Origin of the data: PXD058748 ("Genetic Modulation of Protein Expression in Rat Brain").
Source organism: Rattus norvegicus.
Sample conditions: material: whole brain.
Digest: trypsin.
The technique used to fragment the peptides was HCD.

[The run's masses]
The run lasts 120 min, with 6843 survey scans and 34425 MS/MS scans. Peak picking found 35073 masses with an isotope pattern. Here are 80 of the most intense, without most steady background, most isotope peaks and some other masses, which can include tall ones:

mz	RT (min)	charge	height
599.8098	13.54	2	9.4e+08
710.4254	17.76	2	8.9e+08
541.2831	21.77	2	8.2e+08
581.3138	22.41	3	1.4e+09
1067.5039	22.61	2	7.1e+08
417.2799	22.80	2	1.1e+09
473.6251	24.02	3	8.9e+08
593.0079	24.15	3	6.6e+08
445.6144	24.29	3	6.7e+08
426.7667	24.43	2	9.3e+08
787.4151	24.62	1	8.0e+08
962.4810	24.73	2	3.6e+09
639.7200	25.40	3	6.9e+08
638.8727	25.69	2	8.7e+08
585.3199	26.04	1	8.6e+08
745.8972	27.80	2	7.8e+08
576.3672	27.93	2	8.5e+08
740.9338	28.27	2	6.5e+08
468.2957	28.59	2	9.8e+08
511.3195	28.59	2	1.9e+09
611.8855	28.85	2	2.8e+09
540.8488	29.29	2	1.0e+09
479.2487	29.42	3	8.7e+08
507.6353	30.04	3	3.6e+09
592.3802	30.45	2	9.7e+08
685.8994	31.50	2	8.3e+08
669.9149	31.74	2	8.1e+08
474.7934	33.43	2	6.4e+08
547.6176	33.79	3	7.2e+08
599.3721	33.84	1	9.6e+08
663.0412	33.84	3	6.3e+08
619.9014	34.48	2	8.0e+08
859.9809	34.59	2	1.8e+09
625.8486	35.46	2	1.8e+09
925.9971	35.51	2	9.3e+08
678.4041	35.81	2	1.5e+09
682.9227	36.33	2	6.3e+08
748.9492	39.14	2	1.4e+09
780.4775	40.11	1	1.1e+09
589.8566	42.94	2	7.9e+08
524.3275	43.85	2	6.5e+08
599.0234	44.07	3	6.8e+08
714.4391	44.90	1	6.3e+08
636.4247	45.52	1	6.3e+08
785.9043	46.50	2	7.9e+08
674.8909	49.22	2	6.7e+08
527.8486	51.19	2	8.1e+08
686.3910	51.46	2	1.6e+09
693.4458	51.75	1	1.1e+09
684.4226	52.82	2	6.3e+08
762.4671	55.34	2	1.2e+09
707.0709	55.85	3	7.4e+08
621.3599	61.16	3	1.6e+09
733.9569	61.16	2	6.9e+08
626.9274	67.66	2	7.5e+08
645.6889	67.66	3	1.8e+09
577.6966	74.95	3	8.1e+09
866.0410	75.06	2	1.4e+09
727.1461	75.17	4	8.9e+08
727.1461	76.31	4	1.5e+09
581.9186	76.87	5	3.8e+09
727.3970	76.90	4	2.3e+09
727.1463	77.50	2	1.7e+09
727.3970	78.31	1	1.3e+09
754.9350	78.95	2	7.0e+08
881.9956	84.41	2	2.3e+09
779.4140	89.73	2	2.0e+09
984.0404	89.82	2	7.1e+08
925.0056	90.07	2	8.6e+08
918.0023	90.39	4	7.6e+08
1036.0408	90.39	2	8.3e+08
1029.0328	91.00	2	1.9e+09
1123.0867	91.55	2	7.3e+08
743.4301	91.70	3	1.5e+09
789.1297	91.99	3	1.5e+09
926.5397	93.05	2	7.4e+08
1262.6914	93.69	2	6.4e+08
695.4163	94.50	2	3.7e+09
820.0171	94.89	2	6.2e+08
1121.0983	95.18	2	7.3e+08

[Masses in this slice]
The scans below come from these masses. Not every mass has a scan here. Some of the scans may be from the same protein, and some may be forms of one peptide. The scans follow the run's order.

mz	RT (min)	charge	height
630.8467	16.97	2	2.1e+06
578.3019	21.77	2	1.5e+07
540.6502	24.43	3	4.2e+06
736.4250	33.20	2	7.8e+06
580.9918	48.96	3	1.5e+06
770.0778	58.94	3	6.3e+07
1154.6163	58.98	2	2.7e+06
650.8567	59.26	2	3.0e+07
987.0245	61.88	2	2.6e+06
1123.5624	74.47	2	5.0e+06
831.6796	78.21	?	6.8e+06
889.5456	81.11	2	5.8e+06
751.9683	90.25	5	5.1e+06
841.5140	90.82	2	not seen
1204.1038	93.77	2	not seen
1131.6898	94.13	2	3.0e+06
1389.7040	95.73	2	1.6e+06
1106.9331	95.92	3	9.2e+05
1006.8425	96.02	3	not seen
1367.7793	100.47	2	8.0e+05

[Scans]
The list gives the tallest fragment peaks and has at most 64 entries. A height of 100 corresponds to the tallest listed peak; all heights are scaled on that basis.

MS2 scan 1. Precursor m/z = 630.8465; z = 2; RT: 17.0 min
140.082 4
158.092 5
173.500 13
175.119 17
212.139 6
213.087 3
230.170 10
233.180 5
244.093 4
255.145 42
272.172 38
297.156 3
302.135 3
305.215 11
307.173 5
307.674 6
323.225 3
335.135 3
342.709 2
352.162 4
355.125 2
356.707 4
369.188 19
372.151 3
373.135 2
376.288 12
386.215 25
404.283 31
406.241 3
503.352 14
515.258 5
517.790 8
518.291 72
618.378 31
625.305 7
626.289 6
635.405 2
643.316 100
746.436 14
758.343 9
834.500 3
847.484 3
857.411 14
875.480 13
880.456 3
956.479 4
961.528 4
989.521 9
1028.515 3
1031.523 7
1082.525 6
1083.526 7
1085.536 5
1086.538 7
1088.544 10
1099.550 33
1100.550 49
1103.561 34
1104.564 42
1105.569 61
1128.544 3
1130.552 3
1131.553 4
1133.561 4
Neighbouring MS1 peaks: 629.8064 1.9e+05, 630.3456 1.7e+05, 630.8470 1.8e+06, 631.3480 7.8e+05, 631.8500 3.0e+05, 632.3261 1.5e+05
Assignments:
y(1)-NH3	158.092
y(1)	175.119
internal-DQ	244.093
y(2)-NH3	255.145
y(2)	272.172
whole tag	305.215
internal-DQE-H2O	355.125
y(3)-NH3	369.188
internal-QEN	372.151
internal-DQE	373.135
a(1)	376.288
y(3)	386.215
b(1)	404.283
b(2)	503.352
y(4)	515.258
b(3)	618.378
y(5)-H2O	625.305
y(5)-NH3	626.289
y(5)	643.316
b(4)	746.436
y(6)	758.343
a(5)	847.484
y(7)	857.411
b(5)	875.480
a(6)	961.528
b(6)	989.521
Possible sequences: {"(tmtpro)-VVDQENPR": 0.99}

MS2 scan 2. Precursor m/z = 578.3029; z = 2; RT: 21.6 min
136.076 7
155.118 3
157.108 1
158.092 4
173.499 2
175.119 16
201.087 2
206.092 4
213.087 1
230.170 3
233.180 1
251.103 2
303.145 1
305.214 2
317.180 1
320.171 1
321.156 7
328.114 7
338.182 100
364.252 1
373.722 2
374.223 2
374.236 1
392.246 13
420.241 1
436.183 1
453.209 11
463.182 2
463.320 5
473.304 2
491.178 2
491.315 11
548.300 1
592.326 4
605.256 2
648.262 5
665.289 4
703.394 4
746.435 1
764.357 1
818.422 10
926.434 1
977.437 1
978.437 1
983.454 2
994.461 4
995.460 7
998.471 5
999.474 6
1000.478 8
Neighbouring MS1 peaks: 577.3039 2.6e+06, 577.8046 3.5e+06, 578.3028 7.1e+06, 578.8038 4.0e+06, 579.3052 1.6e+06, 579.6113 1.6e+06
Assignments:
Y immonium	136.076
y(1)-H2O	157.108
y(1)-NH3	158.092
y(1)	175.119
internal-PD	213.087
whole tag	305.214
y(2)-H2O	320.171
y(2)-NH3	321.156
internal-PDD	328.114
y(2)	338.182
a(1)	364.252
b(1)	392.246
y(3)-NH3	436.183
y(3)	453.209
a(2)	463.320
b(2)-H2O	473.304
internal-PDDY	491.178
b(2)	491.315
y(5)-NH3	648.262
y(5)	665.289
b(4)	703.394
y(6)	764.357
b(5)	818.422
Possible sequences: {"(tmtpro)-SVPDDYR": 0.80, "another sequence or form": 0.20}

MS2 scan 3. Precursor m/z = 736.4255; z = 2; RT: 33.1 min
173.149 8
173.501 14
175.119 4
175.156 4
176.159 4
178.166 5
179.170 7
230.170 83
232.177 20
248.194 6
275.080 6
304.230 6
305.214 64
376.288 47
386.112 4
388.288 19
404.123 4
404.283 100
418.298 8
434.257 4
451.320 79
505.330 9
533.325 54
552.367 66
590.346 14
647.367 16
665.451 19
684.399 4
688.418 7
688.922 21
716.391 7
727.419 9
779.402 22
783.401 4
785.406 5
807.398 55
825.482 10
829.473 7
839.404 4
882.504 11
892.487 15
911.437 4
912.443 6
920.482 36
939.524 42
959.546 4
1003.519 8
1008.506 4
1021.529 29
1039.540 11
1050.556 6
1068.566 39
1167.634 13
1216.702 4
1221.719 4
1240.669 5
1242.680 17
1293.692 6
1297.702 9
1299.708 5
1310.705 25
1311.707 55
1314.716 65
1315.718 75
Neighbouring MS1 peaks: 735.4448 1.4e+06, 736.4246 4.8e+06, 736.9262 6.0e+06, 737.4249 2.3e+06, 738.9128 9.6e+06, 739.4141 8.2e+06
Assignments:
internal-GGC(cam)	275.080
whole tag	305.214
a(1)	376.288
internal-EGGC(cam)	404.123
b(1)	404.283
y(1)	451.320
a(2)	505.330
b(2)	533.325
y(2)	552.367
b(3)	590.346
b(4)	647.367
y(3)	665.451
parent-H2O^2+	727.419
a(5)	779.402
b(5)	807.398
y(4)	825.482
y(5)	882.504
a(6)	892.487
b(6)	920.482
y(6)	939.524
b(7)-H2O	1003.519
b(7)	1021.529
y(7)-H2O	1050.556
y(7)	1068.566
Possible sequences: {"(tmtpro)-VEGGC(cam)ITK(tmtpro)": 0.99}

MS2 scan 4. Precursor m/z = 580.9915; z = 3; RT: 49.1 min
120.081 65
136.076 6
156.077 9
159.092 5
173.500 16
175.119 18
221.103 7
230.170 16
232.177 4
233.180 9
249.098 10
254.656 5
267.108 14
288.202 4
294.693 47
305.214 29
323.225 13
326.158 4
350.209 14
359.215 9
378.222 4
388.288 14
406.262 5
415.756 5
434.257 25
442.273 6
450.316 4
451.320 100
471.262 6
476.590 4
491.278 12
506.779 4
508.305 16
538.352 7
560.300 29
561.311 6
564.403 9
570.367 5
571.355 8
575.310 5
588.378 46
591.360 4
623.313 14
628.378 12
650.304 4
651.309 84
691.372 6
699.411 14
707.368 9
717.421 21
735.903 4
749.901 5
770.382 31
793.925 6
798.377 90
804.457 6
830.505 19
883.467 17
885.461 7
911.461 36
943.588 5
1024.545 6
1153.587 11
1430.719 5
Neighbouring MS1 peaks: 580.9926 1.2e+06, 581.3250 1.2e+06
Assignments:
F immonium	120.081
internal-EH-H2O	249.098
internal-EH	267.108
y(2)^2+	294.693
whole tag	305.214
y(3)-H2O^2+	350.209
y(3)^2+	359.215
a(1)	406.262
y(4)^2+	415.756
b(1)	434.257
y(1)	451.320
b(2)	491.278
y(2)-H2O	570.367
y(2)-NH3	571.355
parent-NH3^3+	575.310
y(2)	588.378
a(3)	623.313
b(3)	651.309
y(3)-H2O	699.411
y(3)	717.421
a(4)	770.382
b(4)	798.377
y(4)	830.505
a(5)	883.467
b(5)	911.461
y(5)	943.588
b(6)	1024.545
b(7)	1153.587
Possible sequences: {"(tmtpro)-EGC(cam)FIIEHK(tmtpro)": 0.99}

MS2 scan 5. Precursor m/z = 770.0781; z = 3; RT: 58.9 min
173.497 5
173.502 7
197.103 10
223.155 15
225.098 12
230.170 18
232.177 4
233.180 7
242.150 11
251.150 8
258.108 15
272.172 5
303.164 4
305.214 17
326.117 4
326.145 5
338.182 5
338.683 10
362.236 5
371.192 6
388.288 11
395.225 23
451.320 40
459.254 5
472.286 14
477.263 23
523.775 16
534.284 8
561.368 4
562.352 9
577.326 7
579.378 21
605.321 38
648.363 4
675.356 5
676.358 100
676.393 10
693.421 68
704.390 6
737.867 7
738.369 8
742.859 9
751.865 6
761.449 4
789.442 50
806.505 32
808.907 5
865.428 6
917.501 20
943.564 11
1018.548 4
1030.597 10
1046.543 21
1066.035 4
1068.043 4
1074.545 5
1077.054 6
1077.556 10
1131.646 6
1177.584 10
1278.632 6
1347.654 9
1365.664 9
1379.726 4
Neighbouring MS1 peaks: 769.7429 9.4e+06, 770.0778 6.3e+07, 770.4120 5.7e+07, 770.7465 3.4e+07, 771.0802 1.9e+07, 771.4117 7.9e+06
Assignments:
internal-SH-CO	197.103
internal-HI-CO	223.155
internal-SH	225.098
internal-LQ	242.150
internal-HI	251.150
internal-QE	258.108
whole tag	305.214
internal-TSH	326.145
internal-SHI	338.182
b(1)	362.236
internal-LQE	371.192
y(1)	451.320
b(2)-H2O	459.254
y(5)^2+	472.286
b(2)	477.263
b(3)	534.284
y(2)-H2O	561.368
y(2)-NH3	562.352
a(4)	577.326
y(2)	579.378
b(4)	605.321
a(5)	648.363
b(5)	676.358
y(3)-NH3	676.393
y(3)	693.421
b(12)-H2O^2+	742.859
b(12)^2+	751.865
a(6)	761.449
b(6)	789.442
y(4)	806.505
b(14)^2+	865.428
b(7)	917.501
y(5)	943.564
a(8)	1018.548
y(6)	1030.597
b(8)	1046.543
y(7)	1131.646
b(9)	1177.584
b(10)	1278.632
b(11)-H2O	1347.654
b(11)	1365.664
Possible sequences: {"(tmtpro)-GDGAALQEMTSHINQK(tmtpro)": 0.99}

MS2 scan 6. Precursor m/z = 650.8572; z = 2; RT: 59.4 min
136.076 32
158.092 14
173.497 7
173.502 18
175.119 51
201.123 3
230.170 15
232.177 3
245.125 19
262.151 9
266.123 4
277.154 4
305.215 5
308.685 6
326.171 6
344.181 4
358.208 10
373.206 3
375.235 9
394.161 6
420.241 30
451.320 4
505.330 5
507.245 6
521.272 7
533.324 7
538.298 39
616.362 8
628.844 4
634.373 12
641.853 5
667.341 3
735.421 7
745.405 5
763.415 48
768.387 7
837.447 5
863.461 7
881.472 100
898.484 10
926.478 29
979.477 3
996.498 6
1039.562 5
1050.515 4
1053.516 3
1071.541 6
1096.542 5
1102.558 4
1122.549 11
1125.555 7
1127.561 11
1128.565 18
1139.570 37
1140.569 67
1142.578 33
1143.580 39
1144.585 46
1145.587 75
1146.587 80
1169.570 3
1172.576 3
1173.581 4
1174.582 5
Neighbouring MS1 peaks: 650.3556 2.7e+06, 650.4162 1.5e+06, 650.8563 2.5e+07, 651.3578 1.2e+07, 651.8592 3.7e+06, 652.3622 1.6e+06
Assignments:
Y immonium	136.076
y(1)-NH3	158.092
y(1)	175.119
internal-LS	201.123
y(2)-NH3	245.125
y(2)	262.151
internal-YL	277.154
whole tag	305.215
internal-LTE-H2O	326.171
internal-LTE	344.181
y(3)-NH3	358.208
y(3)	375.235
internal-TEY	394.161
b(1)	420.241
a(2)	505.330
internal-LTEY	507.245
y(4)-NH3	521.272
b(2)	533.324
y(4)	538.298
b(3)-H2O	616.362
b(3)	634.373
parent-H2O^2+	641.853
y(5)	667.341
a(4)	735.421
b(4)-H2O	745.405
b(4)	763.415
y(6)	768.387
y(7)-H2O	863.461
y(7)	881.472
a(5)	898.484
b(5)	926.478
b(6)	1039.562
Possible sequences: {"(tmtpro)-DLTEYLSR": 0.99}

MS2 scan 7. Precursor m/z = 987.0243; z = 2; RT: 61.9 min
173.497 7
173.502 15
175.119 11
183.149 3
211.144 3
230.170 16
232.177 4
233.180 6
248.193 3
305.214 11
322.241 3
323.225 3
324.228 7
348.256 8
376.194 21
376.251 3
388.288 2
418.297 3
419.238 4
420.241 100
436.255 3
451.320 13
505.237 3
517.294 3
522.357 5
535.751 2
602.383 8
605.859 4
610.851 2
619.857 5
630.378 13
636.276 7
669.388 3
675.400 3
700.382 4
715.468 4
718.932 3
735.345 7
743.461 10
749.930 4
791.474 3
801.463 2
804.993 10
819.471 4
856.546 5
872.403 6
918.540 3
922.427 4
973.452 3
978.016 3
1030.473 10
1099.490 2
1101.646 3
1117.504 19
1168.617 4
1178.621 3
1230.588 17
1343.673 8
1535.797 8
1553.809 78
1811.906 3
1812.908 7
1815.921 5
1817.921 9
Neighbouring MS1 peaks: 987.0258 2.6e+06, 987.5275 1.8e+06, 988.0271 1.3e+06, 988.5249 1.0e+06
Assignments:
y(1)	175.119
internal-PL-CO	183.149
internal-PL	211.144
whole tag	305.214
internal-PLL	324.228
y(4)	376.194
b(1)	420.241
y(5)	505.237
b(2)	517.294
a(3)	602.383
b(9)-H2O^2+	610.851
b(9)^2+	619.857
b(3)	630.378
y(6)	636.276
b(10)^2+	669.388
a(4)	715.468
y(7)	735.345
b(4)	743.461
b(5)	856.546
y(8)	872.403
y(9)	973.452
parent-H2O^2+	978.016
y(10)	1030.473
y(11)-H2O	1099.490
b(8)	1101.646
y(11)	1117.504
y(12)	1230.588
y(13)	1343.673
y(15)-H2O	1535.797
y(15)	1553.809
Possible sequences: {"(tmtpro)-DPLLLSGTHVMEGSGR": 0.99}

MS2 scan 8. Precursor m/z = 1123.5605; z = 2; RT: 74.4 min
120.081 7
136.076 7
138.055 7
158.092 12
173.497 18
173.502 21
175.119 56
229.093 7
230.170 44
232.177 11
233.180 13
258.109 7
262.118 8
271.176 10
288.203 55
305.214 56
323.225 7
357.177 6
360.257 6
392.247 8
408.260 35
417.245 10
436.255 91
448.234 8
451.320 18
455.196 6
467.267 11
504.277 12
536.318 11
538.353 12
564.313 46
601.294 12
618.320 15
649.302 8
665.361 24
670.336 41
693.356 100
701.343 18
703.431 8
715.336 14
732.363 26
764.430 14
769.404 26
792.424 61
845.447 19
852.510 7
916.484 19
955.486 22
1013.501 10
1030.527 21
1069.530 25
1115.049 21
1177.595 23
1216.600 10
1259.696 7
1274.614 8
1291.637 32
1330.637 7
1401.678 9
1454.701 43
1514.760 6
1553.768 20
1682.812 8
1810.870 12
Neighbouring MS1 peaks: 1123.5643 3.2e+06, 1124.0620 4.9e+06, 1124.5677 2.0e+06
Assignments:
F immonium	120.081
Y immonium	136.076
y(1)-NH3	158.092
y(1)	175.119
internal-NN	229.093
internal-QE	258.109
internal-NF	262.118
y(2)-NH3	271.176
y(2)	288.203
whole tag	305.214
internal-QEV	357.177
a(1)	408.260
y(3)	417.245
b(1)	436.255
y(4)	504.277
a(2)	536.318
b(2)	564.313
y(5)-NH3	601.294
y(5)	618.320
a(3)	665.361
b(3)	693.356
y(6)-NH3	715.336
y(6)	732.363
a(4)	764.430
b(4)	792.424
y(7)	845.447
y(8)	916.484
b(5)	955.486
y(9)-NH3	1013.501
y(9)	1030.527
b(6)	1069.530
parent-NH3^2+	1115.049
y(10)	1177.595
b(7)	1216.600
y(11)-NH3	1274.614
y(11)	1291.637
b(8)	1330.637
b(9)	1401.678
y(12)	1454.701
b(10)	1514.760
y(13)	1553.768
y(14)	1682.812
y(15)	1810.870
Possible sequences: {"(tmtpro)-MQEVYNFNAINNSEIR": 0.99}

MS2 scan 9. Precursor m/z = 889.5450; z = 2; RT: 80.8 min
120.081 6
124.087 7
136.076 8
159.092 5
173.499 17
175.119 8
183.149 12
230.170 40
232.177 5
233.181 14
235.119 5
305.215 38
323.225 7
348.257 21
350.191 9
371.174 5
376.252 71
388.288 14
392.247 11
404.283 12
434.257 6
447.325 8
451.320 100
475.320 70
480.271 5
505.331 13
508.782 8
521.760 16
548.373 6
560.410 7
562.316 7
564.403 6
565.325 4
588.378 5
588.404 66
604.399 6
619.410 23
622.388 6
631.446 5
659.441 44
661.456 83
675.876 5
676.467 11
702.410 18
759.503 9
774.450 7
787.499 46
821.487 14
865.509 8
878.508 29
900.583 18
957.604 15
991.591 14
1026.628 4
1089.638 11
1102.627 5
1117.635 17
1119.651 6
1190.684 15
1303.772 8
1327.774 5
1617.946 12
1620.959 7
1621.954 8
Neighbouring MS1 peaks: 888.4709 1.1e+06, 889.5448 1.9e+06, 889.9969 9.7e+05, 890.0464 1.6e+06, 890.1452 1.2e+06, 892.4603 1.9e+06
Assignments:
whole tag	305.215
a(1)	348.257
internal-C(cam)PI	371.174
b(1)	376.252
a(2)	447.325
y(1)	451.320
b(2)	475.320
a(3)	560.410
y(2)	564.403
b(3)	588.404
a(4)	631.446
b(4)	659.441
y(3)	661.456
a(5)	759.503
b(5)	787.499
y(4)	821.487
y(5)	878.508
b(6)	900.583
b(7)	957.604
y(6)	991.591
a(8)	1089.638
y(7)-NH3	1102.627
b(8)	1117.635
y(7)	1119.651
y(8)	1190.684
y(9)	1303.772
b(10)	1327.774
Possible sequences: {"(tmtpro)-AVLAQLGC(cam)PIK(tmtpro)": 0.99}

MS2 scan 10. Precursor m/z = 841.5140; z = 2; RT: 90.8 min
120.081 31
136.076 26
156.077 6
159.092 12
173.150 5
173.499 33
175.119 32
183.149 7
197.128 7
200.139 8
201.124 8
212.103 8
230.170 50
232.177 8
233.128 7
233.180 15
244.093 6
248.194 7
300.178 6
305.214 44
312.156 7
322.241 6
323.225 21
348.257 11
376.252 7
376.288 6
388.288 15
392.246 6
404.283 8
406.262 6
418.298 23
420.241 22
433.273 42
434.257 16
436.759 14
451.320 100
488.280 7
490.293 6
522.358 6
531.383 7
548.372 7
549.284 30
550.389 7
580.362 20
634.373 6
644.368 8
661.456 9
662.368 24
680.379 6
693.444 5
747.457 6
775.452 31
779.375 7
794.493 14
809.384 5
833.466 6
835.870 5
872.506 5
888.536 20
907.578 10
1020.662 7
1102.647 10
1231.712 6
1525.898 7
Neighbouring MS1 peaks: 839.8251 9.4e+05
Assignments:
whole tag	305.214
a(1)	392.246
b(1)	420.241
y(1)	451.320
b(2)	549.284
y(2)	580.362
a(3)	634.373
b(3)	662.368
y(3)	693.444
a(4)	747.457
b(4)	775.452
y(4)	794.493
b(5)	888.536
y(5)	907.578
y(6)	1020.662
b(8)	1231.712
Possible sequences: {"(tmtpro)-DEILLTLEK(tmtpro)": 0.99}

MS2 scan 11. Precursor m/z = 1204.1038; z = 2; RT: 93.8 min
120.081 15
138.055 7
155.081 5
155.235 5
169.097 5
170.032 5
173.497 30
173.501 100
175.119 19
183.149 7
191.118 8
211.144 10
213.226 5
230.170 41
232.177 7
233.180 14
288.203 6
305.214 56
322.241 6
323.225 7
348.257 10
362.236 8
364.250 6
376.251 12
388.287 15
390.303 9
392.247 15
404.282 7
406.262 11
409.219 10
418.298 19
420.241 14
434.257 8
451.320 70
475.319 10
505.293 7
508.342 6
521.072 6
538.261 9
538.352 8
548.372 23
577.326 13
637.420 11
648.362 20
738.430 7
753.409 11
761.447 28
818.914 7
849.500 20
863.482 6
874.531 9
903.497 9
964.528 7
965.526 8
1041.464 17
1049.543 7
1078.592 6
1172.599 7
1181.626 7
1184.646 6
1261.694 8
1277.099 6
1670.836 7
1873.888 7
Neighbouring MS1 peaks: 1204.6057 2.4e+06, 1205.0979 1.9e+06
Assignments:
F immonium	120.081
y(1)	175.119
whole tag	305.214
a(1)	364.250
b(1)	392.247
y(3)	409.219
y(4)	538.261
b(3)	577.326
b(4)	648.362
b(5)	761.447
b(6)	874.531
y(8)	1041.464
Possible sequences: {"(tmtpro)-SANALILTYDITC(cam)EESFR": 0.99}

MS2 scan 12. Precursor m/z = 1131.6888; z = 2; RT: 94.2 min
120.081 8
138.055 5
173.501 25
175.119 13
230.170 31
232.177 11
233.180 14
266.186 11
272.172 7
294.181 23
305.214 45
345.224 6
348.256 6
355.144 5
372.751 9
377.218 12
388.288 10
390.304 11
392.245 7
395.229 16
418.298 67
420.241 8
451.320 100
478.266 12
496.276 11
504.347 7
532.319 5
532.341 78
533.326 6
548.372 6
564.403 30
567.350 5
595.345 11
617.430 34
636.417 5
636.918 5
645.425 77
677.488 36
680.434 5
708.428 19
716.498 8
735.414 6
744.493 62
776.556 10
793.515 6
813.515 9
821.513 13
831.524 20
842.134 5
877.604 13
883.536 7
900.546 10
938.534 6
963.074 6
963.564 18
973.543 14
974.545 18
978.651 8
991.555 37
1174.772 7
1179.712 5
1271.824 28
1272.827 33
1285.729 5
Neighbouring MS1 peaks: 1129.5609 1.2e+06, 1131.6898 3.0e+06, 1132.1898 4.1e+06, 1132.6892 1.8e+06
Assignments:
internal-PPV	294.181
whole tag	305.214
internal-C(cam)PP	355.144
a(1)	390.304
internal-PPVT	395.229
b(1)	418.298
y(1)	451.320
internal-PPVTT	496.276
a(2)	504.347
b(2)	532.341
y(2)	564.403
internal-PPVTTV	595.345
a(3)	617.430
y(9)^2+	636.417
y(9)^2+ isotope	636.918
b(3)	645.425
y(3)	677.488
a(4)	716.498
b(4)	744.493
y(4)	776.556
b(5)-H2O	813.515
b(5)	831.524
y(5)	877.604
a(6)	963.564
b(6)-H2O	973.543
y(6)	978.651
b(6)	991.555
y(8)	1174.772
y(9)	1271.824
y(9) isotope	1272.827
Possible sequences: {"(tmtpro)-LNIVSC(cam)PPVTTVLIK(tmtpro)": 0.99}

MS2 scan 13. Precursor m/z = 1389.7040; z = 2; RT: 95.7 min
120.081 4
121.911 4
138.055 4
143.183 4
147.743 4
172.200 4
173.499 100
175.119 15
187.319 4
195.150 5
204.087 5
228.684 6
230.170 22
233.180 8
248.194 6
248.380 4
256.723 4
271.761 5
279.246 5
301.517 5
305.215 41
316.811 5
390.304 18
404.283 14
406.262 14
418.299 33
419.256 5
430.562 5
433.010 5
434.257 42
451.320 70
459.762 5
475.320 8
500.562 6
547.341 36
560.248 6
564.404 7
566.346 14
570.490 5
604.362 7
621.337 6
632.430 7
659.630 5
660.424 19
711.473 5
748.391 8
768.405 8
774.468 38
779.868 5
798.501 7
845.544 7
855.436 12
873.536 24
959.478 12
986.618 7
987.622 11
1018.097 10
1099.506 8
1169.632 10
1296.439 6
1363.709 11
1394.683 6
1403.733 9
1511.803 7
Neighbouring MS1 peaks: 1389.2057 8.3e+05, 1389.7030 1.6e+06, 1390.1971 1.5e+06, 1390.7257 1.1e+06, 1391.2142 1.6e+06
Assignments:
whole tag	305.215
a(1)	406.262
b(1)	434.257
y(1)	451.320
b(2)	547.341
y(2)	566.346
a(3)	632.430
b(3)	660.424
y(4)	768.405
b(4)	774.468
a(5)	845.544
y(5)	855.436
b(5)	873.536
b(6)	986.618
y(7)	1099.506
Possible sequences: {"(tmtpro)-ELLNVIQDYTWEDSSDDK(tmtpro)": 0.99}

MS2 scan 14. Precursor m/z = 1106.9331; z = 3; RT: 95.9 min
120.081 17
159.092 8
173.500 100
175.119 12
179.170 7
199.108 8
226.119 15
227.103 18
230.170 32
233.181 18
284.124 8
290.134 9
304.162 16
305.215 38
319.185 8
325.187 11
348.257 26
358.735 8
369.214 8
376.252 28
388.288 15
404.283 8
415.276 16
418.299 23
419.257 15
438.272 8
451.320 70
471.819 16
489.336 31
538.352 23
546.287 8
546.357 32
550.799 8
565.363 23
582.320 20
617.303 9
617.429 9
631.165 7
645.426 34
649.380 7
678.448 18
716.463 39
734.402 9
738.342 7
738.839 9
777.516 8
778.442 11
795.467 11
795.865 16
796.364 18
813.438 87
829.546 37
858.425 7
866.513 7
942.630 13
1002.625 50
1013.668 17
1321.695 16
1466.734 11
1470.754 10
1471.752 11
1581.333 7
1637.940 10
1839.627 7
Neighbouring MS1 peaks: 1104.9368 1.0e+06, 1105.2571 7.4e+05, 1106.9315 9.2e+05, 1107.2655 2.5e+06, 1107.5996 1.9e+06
Assignments:
F immonium	120.081
whole tag	305.215
internal-PQV	325.187
a(1)	348.257
b(1)	376.252
internal-PQVL	438.272
y(1)	451.320
b(2)	489.336
b(3)	546.357
y(2)	565.363
a(4)	617.429
b(4)	645.426
y(9)^2+	649.380
y(3)	678.448
b(5)	716.463
y(4)	777.516
b(6)	829.546
b(7)	942.630
y(6)	1002.625
b(8)	1013.668
Possible sequences: {"(tmtpro)-ALGVALLAC(cam)FC(cam)SDPELASHPQVLNK(tmtpro)": 0.99}

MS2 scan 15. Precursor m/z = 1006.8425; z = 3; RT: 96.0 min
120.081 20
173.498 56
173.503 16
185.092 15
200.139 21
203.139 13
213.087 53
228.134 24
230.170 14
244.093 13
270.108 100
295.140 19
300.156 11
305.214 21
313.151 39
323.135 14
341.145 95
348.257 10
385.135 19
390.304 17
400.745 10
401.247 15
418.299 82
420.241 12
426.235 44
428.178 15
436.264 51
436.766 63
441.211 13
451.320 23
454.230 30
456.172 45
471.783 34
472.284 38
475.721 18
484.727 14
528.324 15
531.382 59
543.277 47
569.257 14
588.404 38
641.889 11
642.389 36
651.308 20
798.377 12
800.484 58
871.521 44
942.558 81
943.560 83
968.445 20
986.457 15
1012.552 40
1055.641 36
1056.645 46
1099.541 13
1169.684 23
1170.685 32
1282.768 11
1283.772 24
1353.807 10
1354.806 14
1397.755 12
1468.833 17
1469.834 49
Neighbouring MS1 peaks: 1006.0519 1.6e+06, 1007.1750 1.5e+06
Assignments:
F immonium	120.081
whole tag	305.214
b(1)	420.241
b(3)	651.308
b(4)	798.377
b(6)-H2O	968.445
b(6)	986.457
y(9)	1012.552
b(7)	1099.541
Possible sequences: {"(tmtpro)-DAC(cam)FTSLMNTLM(ox)TSLPSLVQQQGR": 0.55, "(tmtpro)-DAC(cam)FTSLM(ox)NTLMTSLPSLVQQQGR": 0.35}
The doubt is over which residue is modified.

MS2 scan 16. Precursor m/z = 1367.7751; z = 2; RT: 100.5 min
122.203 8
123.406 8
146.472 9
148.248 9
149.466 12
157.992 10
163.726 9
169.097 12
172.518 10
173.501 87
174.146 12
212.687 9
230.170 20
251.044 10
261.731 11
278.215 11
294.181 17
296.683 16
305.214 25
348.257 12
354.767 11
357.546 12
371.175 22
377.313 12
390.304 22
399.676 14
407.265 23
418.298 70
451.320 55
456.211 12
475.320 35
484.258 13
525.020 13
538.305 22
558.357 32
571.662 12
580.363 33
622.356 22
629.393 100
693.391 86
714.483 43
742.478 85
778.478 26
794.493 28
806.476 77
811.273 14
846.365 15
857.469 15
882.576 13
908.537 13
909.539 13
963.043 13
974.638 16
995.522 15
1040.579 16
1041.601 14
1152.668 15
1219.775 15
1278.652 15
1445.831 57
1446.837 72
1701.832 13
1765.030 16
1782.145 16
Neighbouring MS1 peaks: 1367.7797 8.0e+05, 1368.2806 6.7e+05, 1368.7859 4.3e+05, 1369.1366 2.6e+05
Assignments:
internal-PPV	294.181
whole tag	305.214
internal-PAMA	371.175
a(1)	390.304
internal-IPPV	407.265
b(1)	418.298
y(1)	451.320
b(2)	475.320
internal-PAMAI	484.258
internal-PPVIM	538.305
b(3)-CH4SO	558.357
y(2)	580.363
b(3)	622.356
b(4)-CH4SO	629.393
b(4)	693.391
b(5)-CH4SO	742.478
a(5)	778.478
y(4)	794.493
b(5)	806.476
y(5)	908.537
y(5) isotope	909.539
b(8)-CH4SO	1041.601
y(7)	1152.668
y(10)	1445.831
y(10) isotope	1446.837
Possible sequences: {"(tmtpro)-IGM(ox)AIPAMAIPPVIMNTLEK(tmtpro)": 0.99}

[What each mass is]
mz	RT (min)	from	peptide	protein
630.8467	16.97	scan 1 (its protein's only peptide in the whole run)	(tmtpro)-VVDQENPR	Vps13a (rests on one peptide)
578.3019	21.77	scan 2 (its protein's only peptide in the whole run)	(tmtpro)-SVPDDYR (uncertain)	Llgl1, if the peptide is right (rests on one peptide)
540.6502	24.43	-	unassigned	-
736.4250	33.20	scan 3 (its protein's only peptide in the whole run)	(tmtpro)-VEGGC(cam)ITK(tmtpro)	Cd151 (rests on one peptide)
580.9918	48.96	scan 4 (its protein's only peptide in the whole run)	(tmtpro)-EGC(cam)FIIEHK(tmtpro)	Stox2 (rests on one peptide)
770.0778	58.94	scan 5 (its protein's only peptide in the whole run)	(tmtpro)-GDGAALQEMTSHINQK(tmtpro)	Tsr2 (rests on one peptide)
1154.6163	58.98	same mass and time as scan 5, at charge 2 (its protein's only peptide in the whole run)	(tmtpro)-GDGAALQEMTSHINQK(tmtpro)	Tsr2 (rests on one peptide)
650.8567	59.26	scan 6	(tmtpro)-DLTEYLSR	Hnrnpdl
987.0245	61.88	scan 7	(tmtpro)-DPLLLSGTHVMEGSGR	Atp2b1
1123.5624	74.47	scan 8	(tmtpro)-MQEVYNFNAINNSEIR	Lta4h
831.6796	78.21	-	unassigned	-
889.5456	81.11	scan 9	(tmtpro)-AVLAQLGC(cam)PIK(tmtpro)	Nlrx1
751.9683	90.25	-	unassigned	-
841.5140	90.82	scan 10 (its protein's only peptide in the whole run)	(tmtpro)-DEILLTLEK(tmtpro)	Pmpca (rests on one peptide)
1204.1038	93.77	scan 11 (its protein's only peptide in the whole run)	(tmtpro)-SANALILTYDITC(cam)EESFR	Rab30 (rests on one peptide)
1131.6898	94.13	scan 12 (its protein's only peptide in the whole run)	(tmtpro)-LNIVSC(cam)PPVTTVLIK(tmtpro)	Apba2 (rests on one peptide)
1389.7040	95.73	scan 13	(tmtpro)-ELLNVIQDYTWEDSSDDK(tmtpro)	Vps35l
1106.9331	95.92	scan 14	(tmtpro)-ALGVALLAC(cam)FC(cam)SDPELASHPQVLNK(tmtpro)	Ncdn
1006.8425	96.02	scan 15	(tmtpro)-DAC(cam)FTSLMNTLM(ox)TSLPSLVQQQGR (site uncertain)	Ncdn
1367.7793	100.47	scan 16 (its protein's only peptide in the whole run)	(tmtpro)-IGM(ox)AIPAMAIPPVIMNTLEK(tmtpro)	Sfxn3 (rests on one peptide)

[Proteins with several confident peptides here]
- Scans 14 and 15: 2 peptides of Neurochondrin (Ncdn, O35095). These scans cover residues 105-129 and 539-562 of its 729 residues.